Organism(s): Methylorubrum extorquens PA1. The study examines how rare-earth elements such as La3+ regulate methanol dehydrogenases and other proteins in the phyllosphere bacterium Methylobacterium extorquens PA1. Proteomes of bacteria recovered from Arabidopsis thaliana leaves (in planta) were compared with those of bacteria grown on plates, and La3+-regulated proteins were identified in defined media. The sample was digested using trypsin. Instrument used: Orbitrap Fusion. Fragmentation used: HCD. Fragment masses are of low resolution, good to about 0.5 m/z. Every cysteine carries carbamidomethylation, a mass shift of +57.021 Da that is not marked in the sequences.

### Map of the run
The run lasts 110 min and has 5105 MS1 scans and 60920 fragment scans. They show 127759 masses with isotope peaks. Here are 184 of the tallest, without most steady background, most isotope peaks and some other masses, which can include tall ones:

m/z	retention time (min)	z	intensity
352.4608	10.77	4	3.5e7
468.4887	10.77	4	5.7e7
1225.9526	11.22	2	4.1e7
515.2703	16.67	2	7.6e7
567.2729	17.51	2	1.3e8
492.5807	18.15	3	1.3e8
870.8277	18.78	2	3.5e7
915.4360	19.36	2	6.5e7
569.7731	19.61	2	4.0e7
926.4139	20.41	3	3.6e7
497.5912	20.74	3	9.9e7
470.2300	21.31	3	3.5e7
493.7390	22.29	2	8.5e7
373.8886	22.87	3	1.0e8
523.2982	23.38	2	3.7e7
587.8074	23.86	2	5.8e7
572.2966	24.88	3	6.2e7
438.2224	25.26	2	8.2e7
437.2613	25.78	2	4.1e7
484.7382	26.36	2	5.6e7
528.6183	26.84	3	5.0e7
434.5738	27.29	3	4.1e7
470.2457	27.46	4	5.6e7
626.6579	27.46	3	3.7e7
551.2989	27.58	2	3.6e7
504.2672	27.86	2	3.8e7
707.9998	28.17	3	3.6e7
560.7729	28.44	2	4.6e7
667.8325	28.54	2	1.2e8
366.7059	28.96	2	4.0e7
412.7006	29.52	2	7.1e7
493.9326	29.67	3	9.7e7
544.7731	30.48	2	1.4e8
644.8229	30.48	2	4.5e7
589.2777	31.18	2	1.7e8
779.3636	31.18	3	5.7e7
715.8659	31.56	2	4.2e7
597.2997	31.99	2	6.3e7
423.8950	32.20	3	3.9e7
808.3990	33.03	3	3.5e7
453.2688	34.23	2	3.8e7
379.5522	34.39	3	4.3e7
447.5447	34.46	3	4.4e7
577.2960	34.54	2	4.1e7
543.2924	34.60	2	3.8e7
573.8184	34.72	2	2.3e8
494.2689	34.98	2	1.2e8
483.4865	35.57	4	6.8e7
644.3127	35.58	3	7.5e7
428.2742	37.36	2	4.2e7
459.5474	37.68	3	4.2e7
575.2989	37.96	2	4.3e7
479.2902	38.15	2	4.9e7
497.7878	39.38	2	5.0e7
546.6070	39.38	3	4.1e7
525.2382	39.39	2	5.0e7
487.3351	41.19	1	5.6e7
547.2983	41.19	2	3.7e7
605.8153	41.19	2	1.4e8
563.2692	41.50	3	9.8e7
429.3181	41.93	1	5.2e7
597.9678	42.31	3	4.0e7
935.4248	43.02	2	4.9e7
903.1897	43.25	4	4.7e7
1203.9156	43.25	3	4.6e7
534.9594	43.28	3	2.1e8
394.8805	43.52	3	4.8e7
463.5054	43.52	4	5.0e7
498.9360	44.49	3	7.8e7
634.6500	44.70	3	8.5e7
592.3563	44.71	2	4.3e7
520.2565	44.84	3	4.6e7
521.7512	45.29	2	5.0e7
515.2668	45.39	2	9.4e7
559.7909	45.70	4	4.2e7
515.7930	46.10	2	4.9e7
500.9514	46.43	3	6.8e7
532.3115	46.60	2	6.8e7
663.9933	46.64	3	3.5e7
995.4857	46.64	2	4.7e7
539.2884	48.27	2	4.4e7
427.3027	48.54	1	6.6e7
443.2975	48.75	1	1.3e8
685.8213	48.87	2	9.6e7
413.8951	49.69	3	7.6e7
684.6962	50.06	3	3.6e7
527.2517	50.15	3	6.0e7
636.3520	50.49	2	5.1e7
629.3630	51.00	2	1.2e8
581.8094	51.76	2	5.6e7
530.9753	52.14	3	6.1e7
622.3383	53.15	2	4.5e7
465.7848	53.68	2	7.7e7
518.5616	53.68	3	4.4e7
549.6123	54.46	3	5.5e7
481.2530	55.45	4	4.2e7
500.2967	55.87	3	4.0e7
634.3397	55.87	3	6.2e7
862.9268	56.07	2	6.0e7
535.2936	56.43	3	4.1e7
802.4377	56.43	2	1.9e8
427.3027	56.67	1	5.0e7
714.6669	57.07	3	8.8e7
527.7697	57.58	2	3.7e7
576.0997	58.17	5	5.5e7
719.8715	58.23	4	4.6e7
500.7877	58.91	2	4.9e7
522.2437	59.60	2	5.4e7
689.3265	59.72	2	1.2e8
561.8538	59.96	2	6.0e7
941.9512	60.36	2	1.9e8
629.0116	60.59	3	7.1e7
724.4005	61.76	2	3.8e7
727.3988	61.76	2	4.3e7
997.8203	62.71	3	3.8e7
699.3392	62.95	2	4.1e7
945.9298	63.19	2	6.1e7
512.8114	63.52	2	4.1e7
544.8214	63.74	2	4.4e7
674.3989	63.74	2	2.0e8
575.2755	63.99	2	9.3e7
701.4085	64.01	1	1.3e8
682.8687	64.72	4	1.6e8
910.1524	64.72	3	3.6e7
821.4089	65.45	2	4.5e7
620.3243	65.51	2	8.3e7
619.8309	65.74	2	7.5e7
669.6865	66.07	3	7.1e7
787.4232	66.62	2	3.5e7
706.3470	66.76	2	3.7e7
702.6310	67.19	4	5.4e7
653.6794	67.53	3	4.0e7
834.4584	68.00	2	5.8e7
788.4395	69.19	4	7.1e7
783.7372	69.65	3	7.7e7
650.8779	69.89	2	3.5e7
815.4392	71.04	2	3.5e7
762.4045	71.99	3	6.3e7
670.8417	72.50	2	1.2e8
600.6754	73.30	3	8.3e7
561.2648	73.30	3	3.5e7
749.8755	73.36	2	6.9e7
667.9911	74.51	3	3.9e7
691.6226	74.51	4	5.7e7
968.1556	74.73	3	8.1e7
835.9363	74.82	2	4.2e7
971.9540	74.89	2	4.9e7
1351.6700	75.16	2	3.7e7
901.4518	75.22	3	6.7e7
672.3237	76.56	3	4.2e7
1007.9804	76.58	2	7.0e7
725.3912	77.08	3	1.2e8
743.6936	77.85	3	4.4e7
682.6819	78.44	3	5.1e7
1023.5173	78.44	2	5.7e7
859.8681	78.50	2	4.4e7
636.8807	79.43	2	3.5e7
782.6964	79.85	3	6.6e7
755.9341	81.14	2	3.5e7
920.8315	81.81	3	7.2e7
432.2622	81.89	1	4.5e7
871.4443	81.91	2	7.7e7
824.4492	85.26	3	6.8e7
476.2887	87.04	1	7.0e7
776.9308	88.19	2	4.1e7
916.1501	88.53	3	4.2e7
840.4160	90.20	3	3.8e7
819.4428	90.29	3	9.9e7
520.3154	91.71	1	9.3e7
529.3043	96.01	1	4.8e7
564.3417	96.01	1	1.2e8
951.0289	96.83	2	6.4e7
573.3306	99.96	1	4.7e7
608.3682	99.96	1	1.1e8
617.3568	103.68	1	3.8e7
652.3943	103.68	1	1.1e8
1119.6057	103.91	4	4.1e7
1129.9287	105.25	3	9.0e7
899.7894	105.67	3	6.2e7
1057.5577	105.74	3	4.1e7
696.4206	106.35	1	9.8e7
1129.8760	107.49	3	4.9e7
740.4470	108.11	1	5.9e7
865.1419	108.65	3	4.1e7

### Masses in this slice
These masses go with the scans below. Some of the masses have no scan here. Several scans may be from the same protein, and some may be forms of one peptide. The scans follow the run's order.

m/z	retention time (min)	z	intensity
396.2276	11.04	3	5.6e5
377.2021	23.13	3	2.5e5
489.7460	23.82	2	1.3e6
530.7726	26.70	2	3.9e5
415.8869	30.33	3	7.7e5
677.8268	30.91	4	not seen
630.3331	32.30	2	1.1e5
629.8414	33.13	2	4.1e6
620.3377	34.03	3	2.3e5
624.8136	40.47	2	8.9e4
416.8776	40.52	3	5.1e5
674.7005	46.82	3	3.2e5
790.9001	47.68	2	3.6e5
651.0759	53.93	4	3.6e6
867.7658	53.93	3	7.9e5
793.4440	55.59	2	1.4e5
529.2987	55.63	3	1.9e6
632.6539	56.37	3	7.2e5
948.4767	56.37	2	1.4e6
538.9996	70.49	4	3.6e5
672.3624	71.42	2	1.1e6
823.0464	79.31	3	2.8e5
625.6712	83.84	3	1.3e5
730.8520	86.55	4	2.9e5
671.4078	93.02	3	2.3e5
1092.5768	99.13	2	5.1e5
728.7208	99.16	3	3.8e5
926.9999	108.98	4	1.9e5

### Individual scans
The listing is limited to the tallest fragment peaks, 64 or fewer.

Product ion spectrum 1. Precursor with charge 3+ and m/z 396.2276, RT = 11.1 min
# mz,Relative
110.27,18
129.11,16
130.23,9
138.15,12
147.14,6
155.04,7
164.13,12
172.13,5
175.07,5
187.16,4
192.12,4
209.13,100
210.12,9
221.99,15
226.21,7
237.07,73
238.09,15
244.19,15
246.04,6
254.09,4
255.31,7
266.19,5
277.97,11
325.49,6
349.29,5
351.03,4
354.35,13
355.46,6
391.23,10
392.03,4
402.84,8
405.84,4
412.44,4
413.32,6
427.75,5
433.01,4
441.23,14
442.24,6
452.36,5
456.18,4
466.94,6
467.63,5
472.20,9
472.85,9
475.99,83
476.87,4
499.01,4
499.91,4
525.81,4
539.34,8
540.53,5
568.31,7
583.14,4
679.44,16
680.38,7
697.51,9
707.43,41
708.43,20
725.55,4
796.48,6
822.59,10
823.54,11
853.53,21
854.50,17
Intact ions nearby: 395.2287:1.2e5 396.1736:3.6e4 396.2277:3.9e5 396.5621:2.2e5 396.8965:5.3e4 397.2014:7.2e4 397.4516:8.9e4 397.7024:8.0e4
Matches:
#1 HVPGVERPAPK 99%
Assigned peaks: a2 at 209.13; y9(2+) at 475.99; b2 at 237.07; y8 at 853.53; y1-18 at 129.11; y6-18 at 679.44; y2 at 244.19; b4 at 391.23; b9(2+) or b5-18 at 472.20; y6 at 697.51; y2-18 at 226.21; y5 at 568.31; y7 at 796.48; y1 at 147.14; y6(2+) at 349.29

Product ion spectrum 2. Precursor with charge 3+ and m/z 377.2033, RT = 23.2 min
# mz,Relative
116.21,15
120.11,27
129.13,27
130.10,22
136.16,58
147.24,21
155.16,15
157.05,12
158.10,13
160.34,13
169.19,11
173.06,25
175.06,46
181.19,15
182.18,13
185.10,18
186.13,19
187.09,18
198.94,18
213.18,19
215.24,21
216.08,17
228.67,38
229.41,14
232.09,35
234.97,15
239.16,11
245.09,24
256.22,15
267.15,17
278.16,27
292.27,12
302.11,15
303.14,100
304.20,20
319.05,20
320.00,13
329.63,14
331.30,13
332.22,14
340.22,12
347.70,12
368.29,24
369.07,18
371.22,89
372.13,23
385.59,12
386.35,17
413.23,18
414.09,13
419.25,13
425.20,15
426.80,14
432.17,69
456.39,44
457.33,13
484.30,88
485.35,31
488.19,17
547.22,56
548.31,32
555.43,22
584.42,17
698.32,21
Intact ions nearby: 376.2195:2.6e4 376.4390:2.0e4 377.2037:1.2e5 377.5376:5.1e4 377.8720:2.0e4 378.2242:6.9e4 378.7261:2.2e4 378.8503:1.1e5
Matches:
#1 VRDLVDEAGR 99%
Assigned peaks: y3 at 303.14; b4 at 484.30; y4 at 432.17; y5 at 547.22; y1 at 175.06; y2 at 232.09; b4 M+1 at 485.35; b6 at 698.32; b3(2+) at 186.13; b2 at 256.22; y1-17 at 158.10; b5(2+) at 292.27; y1-18 at 157.05; b2-17 at 239.16

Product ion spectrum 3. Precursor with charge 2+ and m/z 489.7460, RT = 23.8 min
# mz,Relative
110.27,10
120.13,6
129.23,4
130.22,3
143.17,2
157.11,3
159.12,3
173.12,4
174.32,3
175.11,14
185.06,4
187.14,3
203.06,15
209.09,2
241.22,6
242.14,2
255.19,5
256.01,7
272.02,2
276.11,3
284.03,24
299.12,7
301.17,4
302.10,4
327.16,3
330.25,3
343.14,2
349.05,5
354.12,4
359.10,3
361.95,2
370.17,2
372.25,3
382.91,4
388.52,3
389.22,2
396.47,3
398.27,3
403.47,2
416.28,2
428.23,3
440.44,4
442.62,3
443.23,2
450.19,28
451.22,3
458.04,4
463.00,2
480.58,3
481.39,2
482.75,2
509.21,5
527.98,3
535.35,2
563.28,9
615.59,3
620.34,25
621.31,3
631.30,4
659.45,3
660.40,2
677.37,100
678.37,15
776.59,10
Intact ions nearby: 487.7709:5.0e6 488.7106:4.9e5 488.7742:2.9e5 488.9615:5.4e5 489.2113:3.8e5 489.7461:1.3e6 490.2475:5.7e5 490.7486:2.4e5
Matches:
#1 DSVGGITSSR 99%
Assigned peaks: y7 at 677.37; y4 at 450.19; y6 at 620.34; b3-18 at 284.03; y7 M+1 at 678.37; b2 at 203.06; y1 or a2 at 175.11; y8 at 776.59; y5 at 563.28; b3 at 302.10; b2-18 at 185.06; y6 M+1 at 621.31; y1-18 at 157.11; b4 at 359.10; y4 M+1 at 451.22; b5 at 416.28

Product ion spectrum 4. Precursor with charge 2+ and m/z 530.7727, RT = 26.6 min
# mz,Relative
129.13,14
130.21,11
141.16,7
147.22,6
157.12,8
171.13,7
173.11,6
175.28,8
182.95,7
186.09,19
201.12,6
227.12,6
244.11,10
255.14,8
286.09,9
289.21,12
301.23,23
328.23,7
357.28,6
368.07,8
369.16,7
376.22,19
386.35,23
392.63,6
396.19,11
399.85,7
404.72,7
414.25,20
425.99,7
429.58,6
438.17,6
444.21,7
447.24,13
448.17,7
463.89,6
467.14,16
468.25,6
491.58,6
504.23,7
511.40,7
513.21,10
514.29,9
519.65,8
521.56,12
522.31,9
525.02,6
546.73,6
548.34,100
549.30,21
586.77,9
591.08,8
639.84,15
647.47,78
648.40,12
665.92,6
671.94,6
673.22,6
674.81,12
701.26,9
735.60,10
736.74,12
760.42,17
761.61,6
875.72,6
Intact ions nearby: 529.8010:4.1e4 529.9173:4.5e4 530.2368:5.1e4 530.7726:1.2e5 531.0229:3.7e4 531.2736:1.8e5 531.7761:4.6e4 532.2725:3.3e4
Matches:
#1 GGADLVTASGGR 99%
Assigned peaks: y6 at 548.34; y7 at 647.47; b4 at 301.23; y6 M+1 at 549.30; b5 at 414.25; b3 at 186.09; y4 at 376.22; y8 at 760.42; y5 at 447.24; y7 M+1 at 648.40; y3 at 289.21; b5-18 at 396.19; b6 at 513.21; y1 at 175.28; y1-18 at 157.12; y8 M+1 at 761.61

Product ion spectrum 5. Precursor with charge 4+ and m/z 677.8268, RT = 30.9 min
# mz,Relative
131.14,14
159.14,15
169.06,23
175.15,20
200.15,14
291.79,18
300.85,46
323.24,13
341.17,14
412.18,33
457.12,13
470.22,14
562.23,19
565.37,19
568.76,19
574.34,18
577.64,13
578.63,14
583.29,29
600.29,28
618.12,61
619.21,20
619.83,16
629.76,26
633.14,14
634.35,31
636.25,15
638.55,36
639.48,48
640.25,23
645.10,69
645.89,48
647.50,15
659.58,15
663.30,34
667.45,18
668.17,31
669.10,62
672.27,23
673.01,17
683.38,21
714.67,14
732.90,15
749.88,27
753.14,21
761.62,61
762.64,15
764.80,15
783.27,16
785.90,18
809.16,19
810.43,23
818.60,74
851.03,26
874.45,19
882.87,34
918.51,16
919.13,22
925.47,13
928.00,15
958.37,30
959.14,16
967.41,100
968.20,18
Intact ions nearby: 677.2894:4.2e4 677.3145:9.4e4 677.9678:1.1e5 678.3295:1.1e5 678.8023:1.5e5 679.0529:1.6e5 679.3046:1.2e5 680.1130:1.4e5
Matches:
#1 GTPASCTTPAENGMVVHTQTDKLHR 99%
Assigned peaks: y17(2+) at 967.41; y14(2+) or y22(3+) at 818.60; y17(3+) at 645.10; y13(2+) at 761.62; y10(2+) at 618.12; y15(2+) at 882.87; y5 at 668.17; y23(3+) at 851.03; y1 at 175.15; b6 at 574.34; y11(2+) at 667.45; y16(2+) at 918.51; y12(2+) at 732.90; b2 at 159.14; a2 at 131.14

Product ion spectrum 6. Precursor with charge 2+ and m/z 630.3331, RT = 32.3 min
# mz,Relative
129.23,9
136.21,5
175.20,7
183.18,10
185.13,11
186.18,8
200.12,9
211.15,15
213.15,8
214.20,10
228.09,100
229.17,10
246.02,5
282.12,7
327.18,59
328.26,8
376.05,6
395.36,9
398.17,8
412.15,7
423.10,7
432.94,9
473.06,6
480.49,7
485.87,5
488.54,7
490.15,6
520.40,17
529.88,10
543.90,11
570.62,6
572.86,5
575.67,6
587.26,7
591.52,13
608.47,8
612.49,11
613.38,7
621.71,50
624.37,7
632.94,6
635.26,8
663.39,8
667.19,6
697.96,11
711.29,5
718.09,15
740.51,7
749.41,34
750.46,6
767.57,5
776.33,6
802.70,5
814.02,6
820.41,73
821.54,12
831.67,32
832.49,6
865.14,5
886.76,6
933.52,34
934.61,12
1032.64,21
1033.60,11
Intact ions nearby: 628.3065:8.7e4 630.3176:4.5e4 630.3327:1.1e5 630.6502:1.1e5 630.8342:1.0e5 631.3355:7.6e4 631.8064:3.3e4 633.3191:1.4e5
Matches:
#1 INVLANDSGGTAK 99%
Assigned peaks: b2 at 228.09; y9 at 820.41; b3 at 327.18; parent-18(2+) at 621.71; y10 at 933.52; y8 at 749.41; y11 at 1032.64; y6 at 520.40; b2-17 at 211.15; y9 M+1 at 821.54; y10 M+1 at 934.61; y11 M+1 at 1033.60; a2 or y2-18 at 200.12; y1-18 at 129.23; b6-17 at 608.47; y7 at 635.26; b7 at 740.51; y8 M+1 at 750.46

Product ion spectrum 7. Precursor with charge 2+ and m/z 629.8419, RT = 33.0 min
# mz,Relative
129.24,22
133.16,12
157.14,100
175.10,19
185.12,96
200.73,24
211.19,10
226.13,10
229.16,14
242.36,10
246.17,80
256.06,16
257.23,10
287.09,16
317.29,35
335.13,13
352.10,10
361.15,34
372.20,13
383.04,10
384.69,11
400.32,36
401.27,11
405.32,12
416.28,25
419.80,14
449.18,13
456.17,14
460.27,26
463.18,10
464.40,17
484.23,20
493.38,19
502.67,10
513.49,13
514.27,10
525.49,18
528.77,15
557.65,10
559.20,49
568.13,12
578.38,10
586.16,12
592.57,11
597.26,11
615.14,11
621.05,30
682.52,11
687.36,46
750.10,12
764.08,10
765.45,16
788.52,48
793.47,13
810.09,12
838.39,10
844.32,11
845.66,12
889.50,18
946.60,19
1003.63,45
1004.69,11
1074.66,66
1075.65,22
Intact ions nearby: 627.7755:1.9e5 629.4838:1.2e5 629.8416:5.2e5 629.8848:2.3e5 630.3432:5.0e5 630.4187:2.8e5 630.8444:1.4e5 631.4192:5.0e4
Matches:
#1 ALAGGTTQVVDAR 99%
Assigned peaks: a2 or y1-18 at 157.14; b2 at 185.12; y2 at 246.17; y11 at 1074.66; y5 at 559.20; y7 at 788.52; y6 at 687.36; y10 at 1003.63; y3 at 361.15; parent-18(2+) at 621.05; y4 at 460.27; y11 M+1 at 1075.65; y9 at 946.60; y1 at 175.10; y8 at 889.50; b3 at 256.06; y2-17 at 229.16; y10 M+1 at 1004.69; b5-18 at 352.10

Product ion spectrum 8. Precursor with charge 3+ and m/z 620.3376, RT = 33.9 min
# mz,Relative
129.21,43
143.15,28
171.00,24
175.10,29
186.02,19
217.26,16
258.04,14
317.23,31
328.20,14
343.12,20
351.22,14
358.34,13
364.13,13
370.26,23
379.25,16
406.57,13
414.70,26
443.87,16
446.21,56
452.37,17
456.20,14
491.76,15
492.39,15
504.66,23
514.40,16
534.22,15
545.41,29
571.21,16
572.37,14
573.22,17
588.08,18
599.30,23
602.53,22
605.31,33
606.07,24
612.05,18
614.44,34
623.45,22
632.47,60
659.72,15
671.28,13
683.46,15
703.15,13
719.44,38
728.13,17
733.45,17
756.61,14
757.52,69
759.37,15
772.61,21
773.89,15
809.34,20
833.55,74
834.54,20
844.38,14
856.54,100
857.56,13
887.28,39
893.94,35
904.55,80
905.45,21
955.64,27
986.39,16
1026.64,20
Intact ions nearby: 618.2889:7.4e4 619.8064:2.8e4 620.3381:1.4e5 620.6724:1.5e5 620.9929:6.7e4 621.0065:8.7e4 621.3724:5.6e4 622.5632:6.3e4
Matches:
#1 KQTLGATGVVANSSVEAAR 99%
Assigned peaks: b9 at 856.54; y9 at 904.55; y8 at 833.55; b8 at 757.52; y6 at 632.47; y4 at 446.21; b2(2+) at 129.21; y7 at 719.44; y3 at 317.23; y1 at 175.10; y5 at 545.41; b10 at 955.64; y9 M+1 at 905.45; b11 at 1026.64; y8 M+1 at 834.54; b8(2+) at 379.25; b7-17 at 683.46; b9 M+1 at 857.56; b3 at 358.34

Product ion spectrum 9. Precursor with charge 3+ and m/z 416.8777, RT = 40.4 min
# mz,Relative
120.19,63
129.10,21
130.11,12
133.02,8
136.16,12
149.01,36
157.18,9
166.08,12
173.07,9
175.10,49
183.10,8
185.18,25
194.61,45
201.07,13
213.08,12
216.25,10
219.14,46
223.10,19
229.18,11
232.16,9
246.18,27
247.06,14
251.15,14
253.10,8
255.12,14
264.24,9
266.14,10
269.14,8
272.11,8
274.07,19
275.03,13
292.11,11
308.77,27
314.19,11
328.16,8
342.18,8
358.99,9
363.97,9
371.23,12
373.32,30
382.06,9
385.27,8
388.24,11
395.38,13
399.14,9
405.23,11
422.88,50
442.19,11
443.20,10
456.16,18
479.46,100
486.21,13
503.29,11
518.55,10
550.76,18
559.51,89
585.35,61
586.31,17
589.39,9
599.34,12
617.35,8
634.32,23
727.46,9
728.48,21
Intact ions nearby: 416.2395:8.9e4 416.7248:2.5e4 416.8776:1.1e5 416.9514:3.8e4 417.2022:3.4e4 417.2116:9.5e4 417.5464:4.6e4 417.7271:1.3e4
Matches:
#1 MCLVEIDGRR 99%
Assigned peaks: y8(2+) at 479.46; y9(2+) at 559.51; y7(2+) at 422.88; y1 at 175.10; y3(2+) at 194.61; y6(2+) or y9(3+) at 373.32; b2-18 at 274.07; b4-18 or y4-17 at 486.21; y3-17 at 371.23; b2 at 292.11; b3 at 405.23; y4 at 503.29; y3 at 388.24

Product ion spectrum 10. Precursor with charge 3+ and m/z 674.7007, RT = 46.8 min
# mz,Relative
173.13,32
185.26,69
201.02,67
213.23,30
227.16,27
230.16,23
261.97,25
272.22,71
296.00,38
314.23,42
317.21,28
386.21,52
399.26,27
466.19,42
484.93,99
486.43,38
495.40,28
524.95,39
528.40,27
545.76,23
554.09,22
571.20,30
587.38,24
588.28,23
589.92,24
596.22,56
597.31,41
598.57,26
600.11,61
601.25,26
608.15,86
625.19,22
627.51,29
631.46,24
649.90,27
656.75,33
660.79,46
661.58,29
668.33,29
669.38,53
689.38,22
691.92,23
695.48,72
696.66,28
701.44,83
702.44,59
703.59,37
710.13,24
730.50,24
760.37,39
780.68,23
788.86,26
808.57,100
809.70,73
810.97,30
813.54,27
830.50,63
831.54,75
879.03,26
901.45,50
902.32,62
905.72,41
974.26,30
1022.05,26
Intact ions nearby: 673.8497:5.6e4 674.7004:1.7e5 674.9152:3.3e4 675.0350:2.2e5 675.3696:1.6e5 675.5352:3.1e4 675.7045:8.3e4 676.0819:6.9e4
Matches:
#1 LVTKGPVLPSEAETDVNPR 99%
Assigned peaks: b8 at 808.57; y11(2+) at 608.15; y6 at 701.44; b7 at 695.48; y2 at 272.22; a2 at 185.26; y7 at 830.50; y3 at 386.21; y8 at 901.45; b3 at 314.23; y17(2+) at 905.72; b2 at 213.23; b7 M+1 at 696.66

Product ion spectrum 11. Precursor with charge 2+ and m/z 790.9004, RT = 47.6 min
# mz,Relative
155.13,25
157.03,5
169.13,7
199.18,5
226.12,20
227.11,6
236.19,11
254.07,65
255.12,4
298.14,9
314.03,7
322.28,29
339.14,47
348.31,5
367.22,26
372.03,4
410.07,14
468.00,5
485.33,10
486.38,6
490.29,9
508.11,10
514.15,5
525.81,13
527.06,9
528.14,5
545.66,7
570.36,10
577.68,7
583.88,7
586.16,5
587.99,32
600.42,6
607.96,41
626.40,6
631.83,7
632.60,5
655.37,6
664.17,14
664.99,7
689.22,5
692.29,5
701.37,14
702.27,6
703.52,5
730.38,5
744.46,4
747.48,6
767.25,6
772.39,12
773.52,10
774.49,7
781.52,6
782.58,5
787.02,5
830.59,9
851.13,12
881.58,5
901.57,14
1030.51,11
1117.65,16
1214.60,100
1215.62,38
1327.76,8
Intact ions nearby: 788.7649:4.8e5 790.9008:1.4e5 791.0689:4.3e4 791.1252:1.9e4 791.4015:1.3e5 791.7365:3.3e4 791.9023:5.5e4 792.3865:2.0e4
Relative to scan 10, the neutral mass is about 441.29 Da lighter. The peaks in common include that scan's y6, y7, y8 and y11(2+). Shifted by that mass: that scan's b7 to 254.07 (b3 here), b8 to 367.22 (b4 here).
Matches:
#1 GPVLPSEAETDVNPR 99%
Assigned peaks: y11 at 1214.60; b3 at 254.07; y11(2+) at 607.96; y11 M+1 at 1215.62; b4 at 367.22; b2 at 155.13; a3 at 226.12; y10 at 1117.65; y8 at 901.57; y6 at 701.37; y9 at 1030.51; b3-18 at 236.19; y4 at 485.33; y7 at 830.59; y12 at 1327.76; y5 at 600.42; y6 M+1 at 702.27

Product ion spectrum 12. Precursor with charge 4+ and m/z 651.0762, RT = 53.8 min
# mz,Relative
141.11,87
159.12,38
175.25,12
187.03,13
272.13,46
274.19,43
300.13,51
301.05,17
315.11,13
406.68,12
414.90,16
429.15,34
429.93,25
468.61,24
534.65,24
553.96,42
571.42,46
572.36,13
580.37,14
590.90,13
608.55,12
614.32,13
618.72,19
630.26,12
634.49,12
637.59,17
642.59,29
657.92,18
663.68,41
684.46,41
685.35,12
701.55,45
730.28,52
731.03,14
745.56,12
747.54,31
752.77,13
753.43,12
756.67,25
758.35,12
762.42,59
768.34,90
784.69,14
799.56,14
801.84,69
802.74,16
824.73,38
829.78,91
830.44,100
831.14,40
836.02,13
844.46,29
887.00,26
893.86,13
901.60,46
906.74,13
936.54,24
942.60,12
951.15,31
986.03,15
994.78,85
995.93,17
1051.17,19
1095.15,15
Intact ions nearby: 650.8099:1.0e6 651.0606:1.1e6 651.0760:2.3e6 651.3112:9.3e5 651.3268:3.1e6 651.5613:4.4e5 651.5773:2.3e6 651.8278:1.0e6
Matches:
#1 IWNSLSVNGHSDQVQHDLPAEVR 99%
Assigned peaks: y22(3+) at 830.44; y21(3+) at 768.34; y18(2+) at 994.78; y20(3+) at 730.28; b2 at 300.13; y16(2+) at 901.60; y5 at 571.42; a2 at 272.13; b6 at 701.55; y2 at 274.19; y6 at 684.46; y18(3+) at 663.68; immonium W at 159.12; y13(2+) at 747.54; y17(2+) at 951.15; y15(2+) at 844.46; y8 at 936.54; y19(2+) at 1051.17; y7 at 799.56; b5 at 614.32; y5 M+1 at 572.36; y6 M+1 at 685.35; y1 at 175.25

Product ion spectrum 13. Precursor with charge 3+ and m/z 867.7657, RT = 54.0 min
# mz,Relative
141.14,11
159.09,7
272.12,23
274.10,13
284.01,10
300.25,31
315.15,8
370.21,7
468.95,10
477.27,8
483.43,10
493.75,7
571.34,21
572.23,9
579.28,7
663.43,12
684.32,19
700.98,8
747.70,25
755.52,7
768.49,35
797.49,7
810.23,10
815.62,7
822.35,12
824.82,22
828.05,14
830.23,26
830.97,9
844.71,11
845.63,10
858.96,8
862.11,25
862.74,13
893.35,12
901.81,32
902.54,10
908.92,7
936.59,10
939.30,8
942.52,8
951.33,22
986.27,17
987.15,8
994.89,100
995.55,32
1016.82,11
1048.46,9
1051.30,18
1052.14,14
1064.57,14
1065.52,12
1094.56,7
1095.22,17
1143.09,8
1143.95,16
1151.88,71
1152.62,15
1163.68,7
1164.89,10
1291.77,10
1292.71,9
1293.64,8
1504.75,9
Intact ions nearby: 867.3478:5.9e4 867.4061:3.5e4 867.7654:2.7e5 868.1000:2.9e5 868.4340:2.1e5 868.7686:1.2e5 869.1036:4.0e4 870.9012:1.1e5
Same neutral mass as scan 12, at another charge and at about the same time. Recurring here: that scan's y13(2+), y15(2+), y17(2+), y18(2+), y18(3+), y19(2+), y21(3+) and y22(3+).
Matches:
#1 IWNSLSVNGHSDQVQHDLPAEVR 99%
Assigned peaks: y18(2+) at 994.89; y21(2+) at 1151.88; y21(3+) at 768.49; y16(2+) or b16(2+) at 901.81; b2 at 300.25; y22(3+) at 830.23; y13(2+) at 747.70; parent-18(3+) at 862.11; a2 at 272.12; y17(2+) at 951.33; y5 at 571.34; y6 or b6-17 at 684.32; y19(2+) at 1051.30; y9 at 1064.57; y2 at 274.10; y9 M+1 at 1065.52; y18(3+) at 663.43; y15(2+) at 844.71; b21(2+) at 1164.89; y8 at 936.59; y11 at 1291.77; y8(2+) at 468.95; y5 M+1 at 572.23; y11 M+1 at 1292.71; immonium W at 159.09; y20(2+) at 1094.56; y10 at 1163.68

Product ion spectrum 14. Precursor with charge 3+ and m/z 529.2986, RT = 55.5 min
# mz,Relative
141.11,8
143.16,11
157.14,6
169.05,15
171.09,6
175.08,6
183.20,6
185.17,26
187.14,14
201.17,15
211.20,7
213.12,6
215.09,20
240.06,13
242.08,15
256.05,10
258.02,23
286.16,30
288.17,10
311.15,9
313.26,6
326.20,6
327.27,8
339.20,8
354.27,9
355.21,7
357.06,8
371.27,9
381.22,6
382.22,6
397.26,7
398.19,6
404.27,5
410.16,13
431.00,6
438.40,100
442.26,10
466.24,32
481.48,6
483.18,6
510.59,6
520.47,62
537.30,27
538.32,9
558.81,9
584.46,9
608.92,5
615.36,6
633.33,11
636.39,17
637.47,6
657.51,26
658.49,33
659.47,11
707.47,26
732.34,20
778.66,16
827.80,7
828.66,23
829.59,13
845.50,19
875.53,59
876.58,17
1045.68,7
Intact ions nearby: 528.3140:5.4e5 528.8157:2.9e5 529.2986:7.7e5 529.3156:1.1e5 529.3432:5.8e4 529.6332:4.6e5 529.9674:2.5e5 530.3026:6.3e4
Matches:
#1 VDAALAGLPAAVAPHGR 99%
Assigned peaks: y9(2+) at 438.40; y9 at 875.53; y4 at 466.24; b3 at 286.16; y5 at 537.30; y3(2+) at 185.17; y7 at 707.47; b2 at 215.09; y6 at 636.39; y9 M+1 at 876.58; a2 at 187.14; a5 at 442.26; y12(2+) at 558.81; y7(2+) at 354.27; y5 M+1 at 538.32; b4 at 357.06; b4-18 at 339.20; y11 at 1045.68; y1 at 175.08; y1-18 at 157.14; y13(2+) at 615.36; y6 M+1 at 637.47

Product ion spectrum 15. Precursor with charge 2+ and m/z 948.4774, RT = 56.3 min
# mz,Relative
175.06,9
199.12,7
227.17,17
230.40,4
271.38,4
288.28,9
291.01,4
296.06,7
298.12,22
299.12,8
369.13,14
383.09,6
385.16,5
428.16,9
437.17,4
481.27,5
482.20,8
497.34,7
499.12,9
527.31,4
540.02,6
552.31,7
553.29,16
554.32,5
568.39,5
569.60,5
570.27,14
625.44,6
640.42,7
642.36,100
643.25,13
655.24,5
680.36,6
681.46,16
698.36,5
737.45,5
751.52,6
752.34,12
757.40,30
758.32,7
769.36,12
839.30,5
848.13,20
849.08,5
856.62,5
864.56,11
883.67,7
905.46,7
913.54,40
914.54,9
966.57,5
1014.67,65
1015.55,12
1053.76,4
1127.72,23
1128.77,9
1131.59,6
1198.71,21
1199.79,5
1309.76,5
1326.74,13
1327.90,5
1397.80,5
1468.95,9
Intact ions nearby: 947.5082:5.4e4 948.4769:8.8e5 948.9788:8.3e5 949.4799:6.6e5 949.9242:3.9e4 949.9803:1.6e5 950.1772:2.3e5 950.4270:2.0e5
Matches:
#1 NSPEAAQAITGVDPQEIR 99%
Assigned peaks: y5 at 642.36; y9 at 1014.67; y8 at 913.54; y6 at 757.40; y10 at 1127.72; y11 at 1198.71; y16(2+) at 848.13; b6-17 at 553.29; b7-17 at 681.46; b6 at 570.27; y12 at 1326.74; y5 M+1 at 643.25; y9 M+1 at 1015.55; b8 at 769.36; b8-17 at 752.34; b9-18 at 864.56; b5 at 499.12; y8 M+1 at 914.54; y2 at 288.28; y14 at 1468.95; y1 at 175.06; y10 M+1 at 1128.77; b4 at 428.16; b5-17 at 482.20; y6 M+1 at 758.32; b6-18 at 552.31; b7-18 at 680.36; y5-17 at 625.44; b8-18 at 751.52; b6-17 M+1 at 554.32; y11 M+1 at 1199.79; b10-17 at 966.57; y12 M+1 at 1327.90; b5-18 at 481.27; y12-17 at 1309.76; y13 at 1397.80; b7 at 698.36; y7 at 856.62; y4-18 at 527.31

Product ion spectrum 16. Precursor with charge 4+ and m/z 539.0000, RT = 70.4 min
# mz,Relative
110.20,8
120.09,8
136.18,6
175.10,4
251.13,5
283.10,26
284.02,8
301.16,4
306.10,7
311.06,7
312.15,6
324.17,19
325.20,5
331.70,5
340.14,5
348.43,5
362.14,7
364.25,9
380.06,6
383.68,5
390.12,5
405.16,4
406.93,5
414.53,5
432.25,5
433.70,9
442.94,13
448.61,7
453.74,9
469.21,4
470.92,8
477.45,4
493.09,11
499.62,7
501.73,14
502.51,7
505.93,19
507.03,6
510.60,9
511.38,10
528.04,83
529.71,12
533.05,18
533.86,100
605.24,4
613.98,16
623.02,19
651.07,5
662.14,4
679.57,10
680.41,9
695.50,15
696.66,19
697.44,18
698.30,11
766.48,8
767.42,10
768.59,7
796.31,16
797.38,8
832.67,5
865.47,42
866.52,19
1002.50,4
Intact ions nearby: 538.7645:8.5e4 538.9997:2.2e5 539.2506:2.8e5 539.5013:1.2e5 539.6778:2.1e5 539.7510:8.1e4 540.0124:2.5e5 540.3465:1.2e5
Matches:
#1 WHEEDVLEIHPFDAEMR 99%
Assigned peaks: y7 at 865.47; y7 M+1 at 866.52; y10(2+) at 623.02; b2 at 324.17; y10-18(2+) at 613.98; b6 at 796.31; y8(2+) at 501.73; y11(2+) at 679.57; b6 M+1 at 797.38; immonium F at 120.09; immonium H at 110.20; y8 at 1002.50; y1 at 175.10

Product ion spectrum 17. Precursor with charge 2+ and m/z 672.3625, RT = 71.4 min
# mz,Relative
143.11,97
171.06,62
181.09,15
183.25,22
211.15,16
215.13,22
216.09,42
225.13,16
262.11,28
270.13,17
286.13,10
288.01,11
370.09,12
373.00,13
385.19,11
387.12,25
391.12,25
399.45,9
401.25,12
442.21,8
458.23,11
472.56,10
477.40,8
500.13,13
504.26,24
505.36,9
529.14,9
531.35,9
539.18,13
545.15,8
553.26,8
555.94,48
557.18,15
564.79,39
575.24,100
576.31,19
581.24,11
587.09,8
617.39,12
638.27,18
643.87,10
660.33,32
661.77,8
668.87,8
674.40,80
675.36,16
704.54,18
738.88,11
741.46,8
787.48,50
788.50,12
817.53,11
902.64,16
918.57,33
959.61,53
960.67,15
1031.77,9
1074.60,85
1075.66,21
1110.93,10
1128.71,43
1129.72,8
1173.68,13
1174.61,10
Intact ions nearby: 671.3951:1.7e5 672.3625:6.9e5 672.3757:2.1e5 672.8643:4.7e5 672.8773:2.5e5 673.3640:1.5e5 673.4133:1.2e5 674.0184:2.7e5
Matches:
#1 GIVDGDLVALESR 99%
Assigned peaks: y5 at 575.24; a2 at 143.11; y10 at 1074.60; y6 at 674.40; b2 at 171.06; y9 at 959.61; y7 at 787.48; y2 at 262.11; y3 at 391.12; y4 at 504.26; y10 M+1 at 1075.66; y5 M+1 at 576.31; b3 at 270.13; y6 M+1 at 675.36; y9 M+1 at 960.67; b6-18 at 539.18; y11 at 1173.68; y7 M+1 at 788.50; b4 at 385.19; y11 M+1 at 1174.61; y12(2+) at 643.87; y4 M+1 at 505.36; y11(2+) at 587.09; b5 at 442.21

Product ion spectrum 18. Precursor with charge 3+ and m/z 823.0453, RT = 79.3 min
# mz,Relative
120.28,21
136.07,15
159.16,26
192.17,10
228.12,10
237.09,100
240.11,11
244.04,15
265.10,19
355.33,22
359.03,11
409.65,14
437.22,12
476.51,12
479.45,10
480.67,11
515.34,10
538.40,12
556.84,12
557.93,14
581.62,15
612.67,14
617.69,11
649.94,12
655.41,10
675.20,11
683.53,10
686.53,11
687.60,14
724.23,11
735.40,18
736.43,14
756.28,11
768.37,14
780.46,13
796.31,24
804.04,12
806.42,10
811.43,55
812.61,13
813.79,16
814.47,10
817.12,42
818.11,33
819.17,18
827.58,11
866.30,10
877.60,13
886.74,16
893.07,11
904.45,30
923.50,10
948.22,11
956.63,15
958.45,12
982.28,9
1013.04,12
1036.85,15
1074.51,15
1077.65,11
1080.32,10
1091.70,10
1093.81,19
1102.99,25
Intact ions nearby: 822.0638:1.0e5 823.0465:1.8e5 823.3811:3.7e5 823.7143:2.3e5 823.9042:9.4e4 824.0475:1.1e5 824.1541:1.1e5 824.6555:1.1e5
Matches:
#1 TYGSFTFNETTGAWSYALDHAK 90%
Assigned peaks: a2 at 237.09; y8 at 904.45; immonium W at 159.16; y3 at 355.33; b2 at 265.10; y17(2+) at 956.63; immonium Y at 136.07

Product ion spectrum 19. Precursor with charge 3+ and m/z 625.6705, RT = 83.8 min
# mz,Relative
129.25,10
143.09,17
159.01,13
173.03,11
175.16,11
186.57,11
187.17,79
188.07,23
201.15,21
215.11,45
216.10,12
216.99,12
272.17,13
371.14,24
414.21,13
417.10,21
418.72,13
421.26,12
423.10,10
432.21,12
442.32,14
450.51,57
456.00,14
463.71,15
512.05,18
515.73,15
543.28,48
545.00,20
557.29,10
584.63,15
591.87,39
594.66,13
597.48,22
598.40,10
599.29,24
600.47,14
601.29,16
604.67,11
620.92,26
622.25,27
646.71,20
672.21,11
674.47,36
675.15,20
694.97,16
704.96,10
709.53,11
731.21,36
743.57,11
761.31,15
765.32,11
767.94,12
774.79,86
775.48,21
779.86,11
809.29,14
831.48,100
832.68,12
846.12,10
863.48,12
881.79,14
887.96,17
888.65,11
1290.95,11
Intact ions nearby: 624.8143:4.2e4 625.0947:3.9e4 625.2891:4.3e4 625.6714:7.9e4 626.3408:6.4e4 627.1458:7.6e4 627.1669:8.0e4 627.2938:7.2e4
Matches:
#1 TLLSLFDADLSGRDVPR 99%
Assigned peaks: y14(2+) at 774.79; a2 at 187.17; y8(2+) at 450.51; y10(2+) at 543.28; b2 at 215.11; y16(3+) or y11-18(2+) at 591.87; y13(2+) at 731.21; y12(2+) at 674.47; y3 at 371.14; b6 at 675.15; y2 at 272.17; y1 at 175.16

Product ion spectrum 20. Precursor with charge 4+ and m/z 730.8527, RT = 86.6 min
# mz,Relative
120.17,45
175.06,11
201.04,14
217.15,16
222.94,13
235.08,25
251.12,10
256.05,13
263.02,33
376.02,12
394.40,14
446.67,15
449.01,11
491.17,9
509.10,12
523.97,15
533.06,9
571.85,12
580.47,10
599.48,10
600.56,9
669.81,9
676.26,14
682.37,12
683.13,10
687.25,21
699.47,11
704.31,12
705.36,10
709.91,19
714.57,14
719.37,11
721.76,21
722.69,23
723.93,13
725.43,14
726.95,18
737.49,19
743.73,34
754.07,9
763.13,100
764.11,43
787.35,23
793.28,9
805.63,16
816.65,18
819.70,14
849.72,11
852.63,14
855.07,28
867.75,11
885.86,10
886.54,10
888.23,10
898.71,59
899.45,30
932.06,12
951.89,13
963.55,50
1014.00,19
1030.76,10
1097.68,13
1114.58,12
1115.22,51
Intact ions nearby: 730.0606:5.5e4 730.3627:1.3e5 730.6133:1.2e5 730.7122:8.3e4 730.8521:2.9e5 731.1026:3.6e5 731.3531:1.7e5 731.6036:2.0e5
Matches:
#1 FDLDAMSDTESALPHMLPRPEVFSSK 99%
Assigned peaks: y13(2+) at 763.13; y16(2+) at 898.71; immonium F at 120.17; y20(3+) at 743.73; b2 at 263.02; y15(2+) at 855.07; y21(3+) at 787.35; y18(2+) at 1014.00; y2-17 at 217.15; y9(2+) at 523.97; y18(3+) or b6-17 at 676.26; y14(2+) at 819.70; y12(2+) or y19(3+) at 714.57; b3 at 376.02; y20(2+) at 1114.58; y13(3+) at 509.10; y10(2+) at 580.47; y16(3+) at 599.48; b4 at 491.17; y7 at 793.28

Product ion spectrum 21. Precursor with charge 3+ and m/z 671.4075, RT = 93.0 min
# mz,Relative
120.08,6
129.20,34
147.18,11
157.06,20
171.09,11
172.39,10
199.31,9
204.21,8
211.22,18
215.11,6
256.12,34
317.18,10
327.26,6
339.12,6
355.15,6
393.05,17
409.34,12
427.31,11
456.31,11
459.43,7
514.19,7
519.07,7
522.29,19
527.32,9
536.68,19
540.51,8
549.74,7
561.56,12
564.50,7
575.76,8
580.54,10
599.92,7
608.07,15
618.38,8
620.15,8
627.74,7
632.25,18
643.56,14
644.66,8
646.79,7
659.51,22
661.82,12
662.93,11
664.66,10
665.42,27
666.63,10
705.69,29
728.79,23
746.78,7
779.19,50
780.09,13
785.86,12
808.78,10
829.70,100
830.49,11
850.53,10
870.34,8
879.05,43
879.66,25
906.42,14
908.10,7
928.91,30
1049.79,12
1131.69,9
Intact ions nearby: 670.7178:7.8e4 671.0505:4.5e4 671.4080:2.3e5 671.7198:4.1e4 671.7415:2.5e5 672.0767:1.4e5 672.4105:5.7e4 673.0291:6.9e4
Matches:
#1 GVVVTFFGRPVLVNPLLGK 99%
Assigned peaks: y15(2+) at 829.70; y14(2+) at 779.19; y16(2+) at 879.05; b3 at 256.12; a2 or y1-18 at 129.20; y17(2+) at 928.91; y13(2+) at 705.69; parent-18(3+) at 665.42; b2 at 157.06; y12(2+) at 632.25; y10 at 1049.79; y8(2+) at 427.31; y1 at 147.18; b5 at 456.31; b11(2+) at 580.54; y3 at 317.18; y5 at 527.32; y2 at 204.21; b4 at 355.15; immonium F at 120.08; a4 at 327.26

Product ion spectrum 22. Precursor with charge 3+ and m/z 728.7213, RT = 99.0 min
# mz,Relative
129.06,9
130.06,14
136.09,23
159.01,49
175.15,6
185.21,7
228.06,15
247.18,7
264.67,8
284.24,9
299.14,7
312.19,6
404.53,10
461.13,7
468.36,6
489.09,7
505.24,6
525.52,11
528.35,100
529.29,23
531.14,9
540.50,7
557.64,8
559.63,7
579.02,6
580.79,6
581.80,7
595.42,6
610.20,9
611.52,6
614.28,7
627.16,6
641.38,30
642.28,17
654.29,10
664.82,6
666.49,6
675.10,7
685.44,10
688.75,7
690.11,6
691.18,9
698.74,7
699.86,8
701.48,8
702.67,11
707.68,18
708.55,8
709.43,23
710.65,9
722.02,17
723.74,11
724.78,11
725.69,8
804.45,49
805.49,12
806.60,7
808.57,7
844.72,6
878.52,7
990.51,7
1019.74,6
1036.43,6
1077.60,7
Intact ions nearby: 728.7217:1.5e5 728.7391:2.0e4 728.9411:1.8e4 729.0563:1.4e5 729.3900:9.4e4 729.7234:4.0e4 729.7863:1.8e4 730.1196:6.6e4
Matches:
#1 LNAPDVVVLDASWYLPAQGR 99%
Assigned peaks: y5 at 528.35; y7 at 804.45; immonium W at 159.01; y6 at 641.38; y5 M+1 at 529.29; immonium Y at 136.09; b7 at 709.43; b2 at 228.06; y7 M+1 at 805.49; b13(2+) at 691.18; b6 at 610.20; y5(2+) at 264.67; b8 at 808.57; b3 at 299.14; y8 at 990.51; y9 at 1077.60; y1 at 175.15

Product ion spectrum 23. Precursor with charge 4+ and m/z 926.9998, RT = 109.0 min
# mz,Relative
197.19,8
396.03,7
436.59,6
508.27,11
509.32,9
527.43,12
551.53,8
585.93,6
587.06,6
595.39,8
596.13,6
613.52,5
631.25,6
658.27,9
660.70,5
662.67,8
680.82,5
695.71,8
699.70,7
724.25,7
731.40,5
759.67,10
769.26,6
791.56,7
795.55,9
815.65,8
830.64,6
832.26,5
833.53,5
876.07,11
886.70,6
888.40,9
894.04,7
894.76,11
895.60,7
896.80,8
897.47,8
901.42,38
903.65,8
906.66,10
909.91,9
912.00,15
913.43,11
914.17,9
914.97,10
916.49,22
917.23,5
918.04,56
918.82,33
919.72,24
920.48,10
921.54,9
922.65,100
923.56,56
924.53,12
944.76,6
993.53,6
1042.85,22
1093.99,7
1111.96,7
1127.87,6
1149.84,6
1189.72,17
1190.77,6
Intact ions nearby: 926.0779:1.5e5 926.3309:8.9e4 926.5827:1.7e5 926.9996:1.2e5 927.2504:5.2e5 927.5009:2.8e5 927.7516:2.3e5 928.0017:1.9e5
Matches:
#1 GATALLMPSFIEGYGLPVVEAAASGLPVVASDIPVHR 90%
Assigned peaks: parent-18(4+) at 922.65; y21(2+) at 1042.85; y11 at 1189.72; b6 at 527.43; y4 at 508.27; y8 or y18(2+) at 894.76; y15(2+) at 759.67; b7 at 658.27; b18(2+) at 909.91; y11(2+) at 595.39; y17(2+) at 830.64; y23(2+) at 1127.87; y19(2+) at 944.76; y11 M+1 at 1190.77; y9 at 993.53

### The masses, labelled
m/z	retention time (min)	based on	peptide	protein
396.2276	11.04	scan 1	HVPGVERPAPK	rsmH
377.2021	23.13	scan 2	VRDLVDEAGR	phyR
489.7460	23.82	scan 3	DSVGGITSSR	Formate dehydrogenase subunit alpha (A0A1S1P3A3)
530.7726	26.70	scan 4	GGADLVTASGGR	rsmH
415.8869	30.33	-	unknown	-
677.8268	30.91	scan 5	GTPASCTTPAENGMVVHTQTDKLHR	Formate dehydrogenase subunit alpha (A0A1S1P3A3)
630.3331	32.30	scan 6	INVLANDSGGTAK	VCBS domain-containing protein (A0AAX3WF91)
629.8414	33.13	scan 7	ALAGGTTQVVDAR	a variant or close relative of sseA
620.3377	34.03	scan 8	KQTLGATGVVANSSVEAAR	HlyD family efflux transporter periplasmic adaptor subunit (A0AAX3WI15)
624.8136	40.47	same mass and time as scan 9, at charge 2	MCLVEIDGRR	Formate dehydrogenase subunit alpha (A0A1S1P3A3)
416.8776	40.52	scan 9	MCLVEIDGRR	Formate dehydrogenase subunit alpha (A0A1S1P3A3)
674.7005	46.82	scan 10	LVTKGPVLPSEAETDVNPR	rsmH
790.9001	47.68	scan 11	GPVLPSEAETDVNPR	rsmH
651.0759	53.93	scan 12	IWNSLSVNGHSDQVQHDLPAEVR	phyR
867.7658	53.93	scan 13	IWNSLSVNGHSDQVQHDLPAEVR	phyR
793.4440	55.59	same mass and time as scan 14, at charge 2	VDAALAGLPAAVAPHGR	Glycosyltransferase family 4 protein (A0AAX3WGJ3)
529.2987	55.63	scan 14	VDAALAGLPAAVAPHGR	Glycosyltransferase family 4 protein (A0AAX3WGJ3)
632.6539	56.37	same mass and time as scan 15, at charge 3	NSPEAAQAITGVDPQEIR	Formate dehydrogenase subunit alpha (A0A1S1P3A3)
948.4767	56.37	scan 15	NSPEAAQAITGVDPQEIR	Formate dehydrogenase subunit alpha (A0A1S1P3A3)
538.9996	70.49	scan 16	WHEEDVLEIHPFDAEMR	Formate dehydrogenase subunit alpha (A0A1S1P3A3)
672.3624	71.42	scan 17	GIVDGDLVALESR	Formate dehydrogenase subunit alpha (A0A1S1P3A3)
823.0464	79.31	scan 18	TYGSFTFNETTGAWSYALDHAK	VCBS domain-containing protein (A0AAX3WF91)
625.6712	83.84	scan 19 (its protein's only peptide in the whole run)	TLLSLFDADLSGRDVPR	HAD-IA family hydrolase (A0AAX3WF50) (rests on one peptide)
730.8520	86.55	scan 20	FDLDAMSDTESALPHMLPRPEVFSSK	sseA
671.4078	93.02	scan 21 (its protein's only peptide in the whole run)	GVVVTFFGRPVLVNPLLGK	lpxM (rests on one peptide)
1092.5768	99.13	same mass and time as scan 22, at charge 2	LNAPDVVVLDASWYLPAQGR	sseA
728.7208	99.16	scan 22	LNAPDVVVLDASWYLPAQGR	sseA
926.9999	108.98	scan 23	GATALLMPSFIEGYGLPVVEAAASGLPVVASDIPVHR	Glycosyltransferase family 4 protein (A0AAX3WGJ3)

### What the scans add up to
- Scans 1, 4, 10 and 11: 4 peptides of Ribosomal RNA small subunit methyltransferase H (rsmH, A9VW37, Methylorubrum extorquens). These scans cover residues 75-86, 280-290 and 294-312 of its 351 residues.
- Scans 2, 12 and 13: 2 peptides of Regulatory protein PhyR (phyR, A0A1S1P885, Methylorubrum extorquens). These scans cover residues 63-85 and 121-130 of its 267 residues.
- Scans 3, 5, 9, 15, 16 and 17: 6 peptides of Formate dehydrogenase subunit alpha (BK022_05315, A0A1S1P3A3, Methylorubrum extorquens). These scans cover residues 65-99, 339-348, 507-524 and 839-868 of its 950 residues.
- Scans 6 and 18: 2 peptides of VCBS domain-containing protein (KEC54_00535, A0AAX3WF91, Methylorubrum extorquens). These scans cover residues 33-45 and 560-581 of its 1630 residues.
- Scans 7, 20 and 22: 3 peptides of 3-mercaptopyruvate sulfurtransferase (sseA, A0A2N9ARF7, Methylorubrum extorquens) or of its close relatives.
- Scans 14 and 23: 2 peptides of Glycosyltransferase family 4 protein (KEC54_25900, A0AAX3WGJ3, Methylorubrum extorquens). These scans cover residues 340-376 and 431-447 of its 456 residues.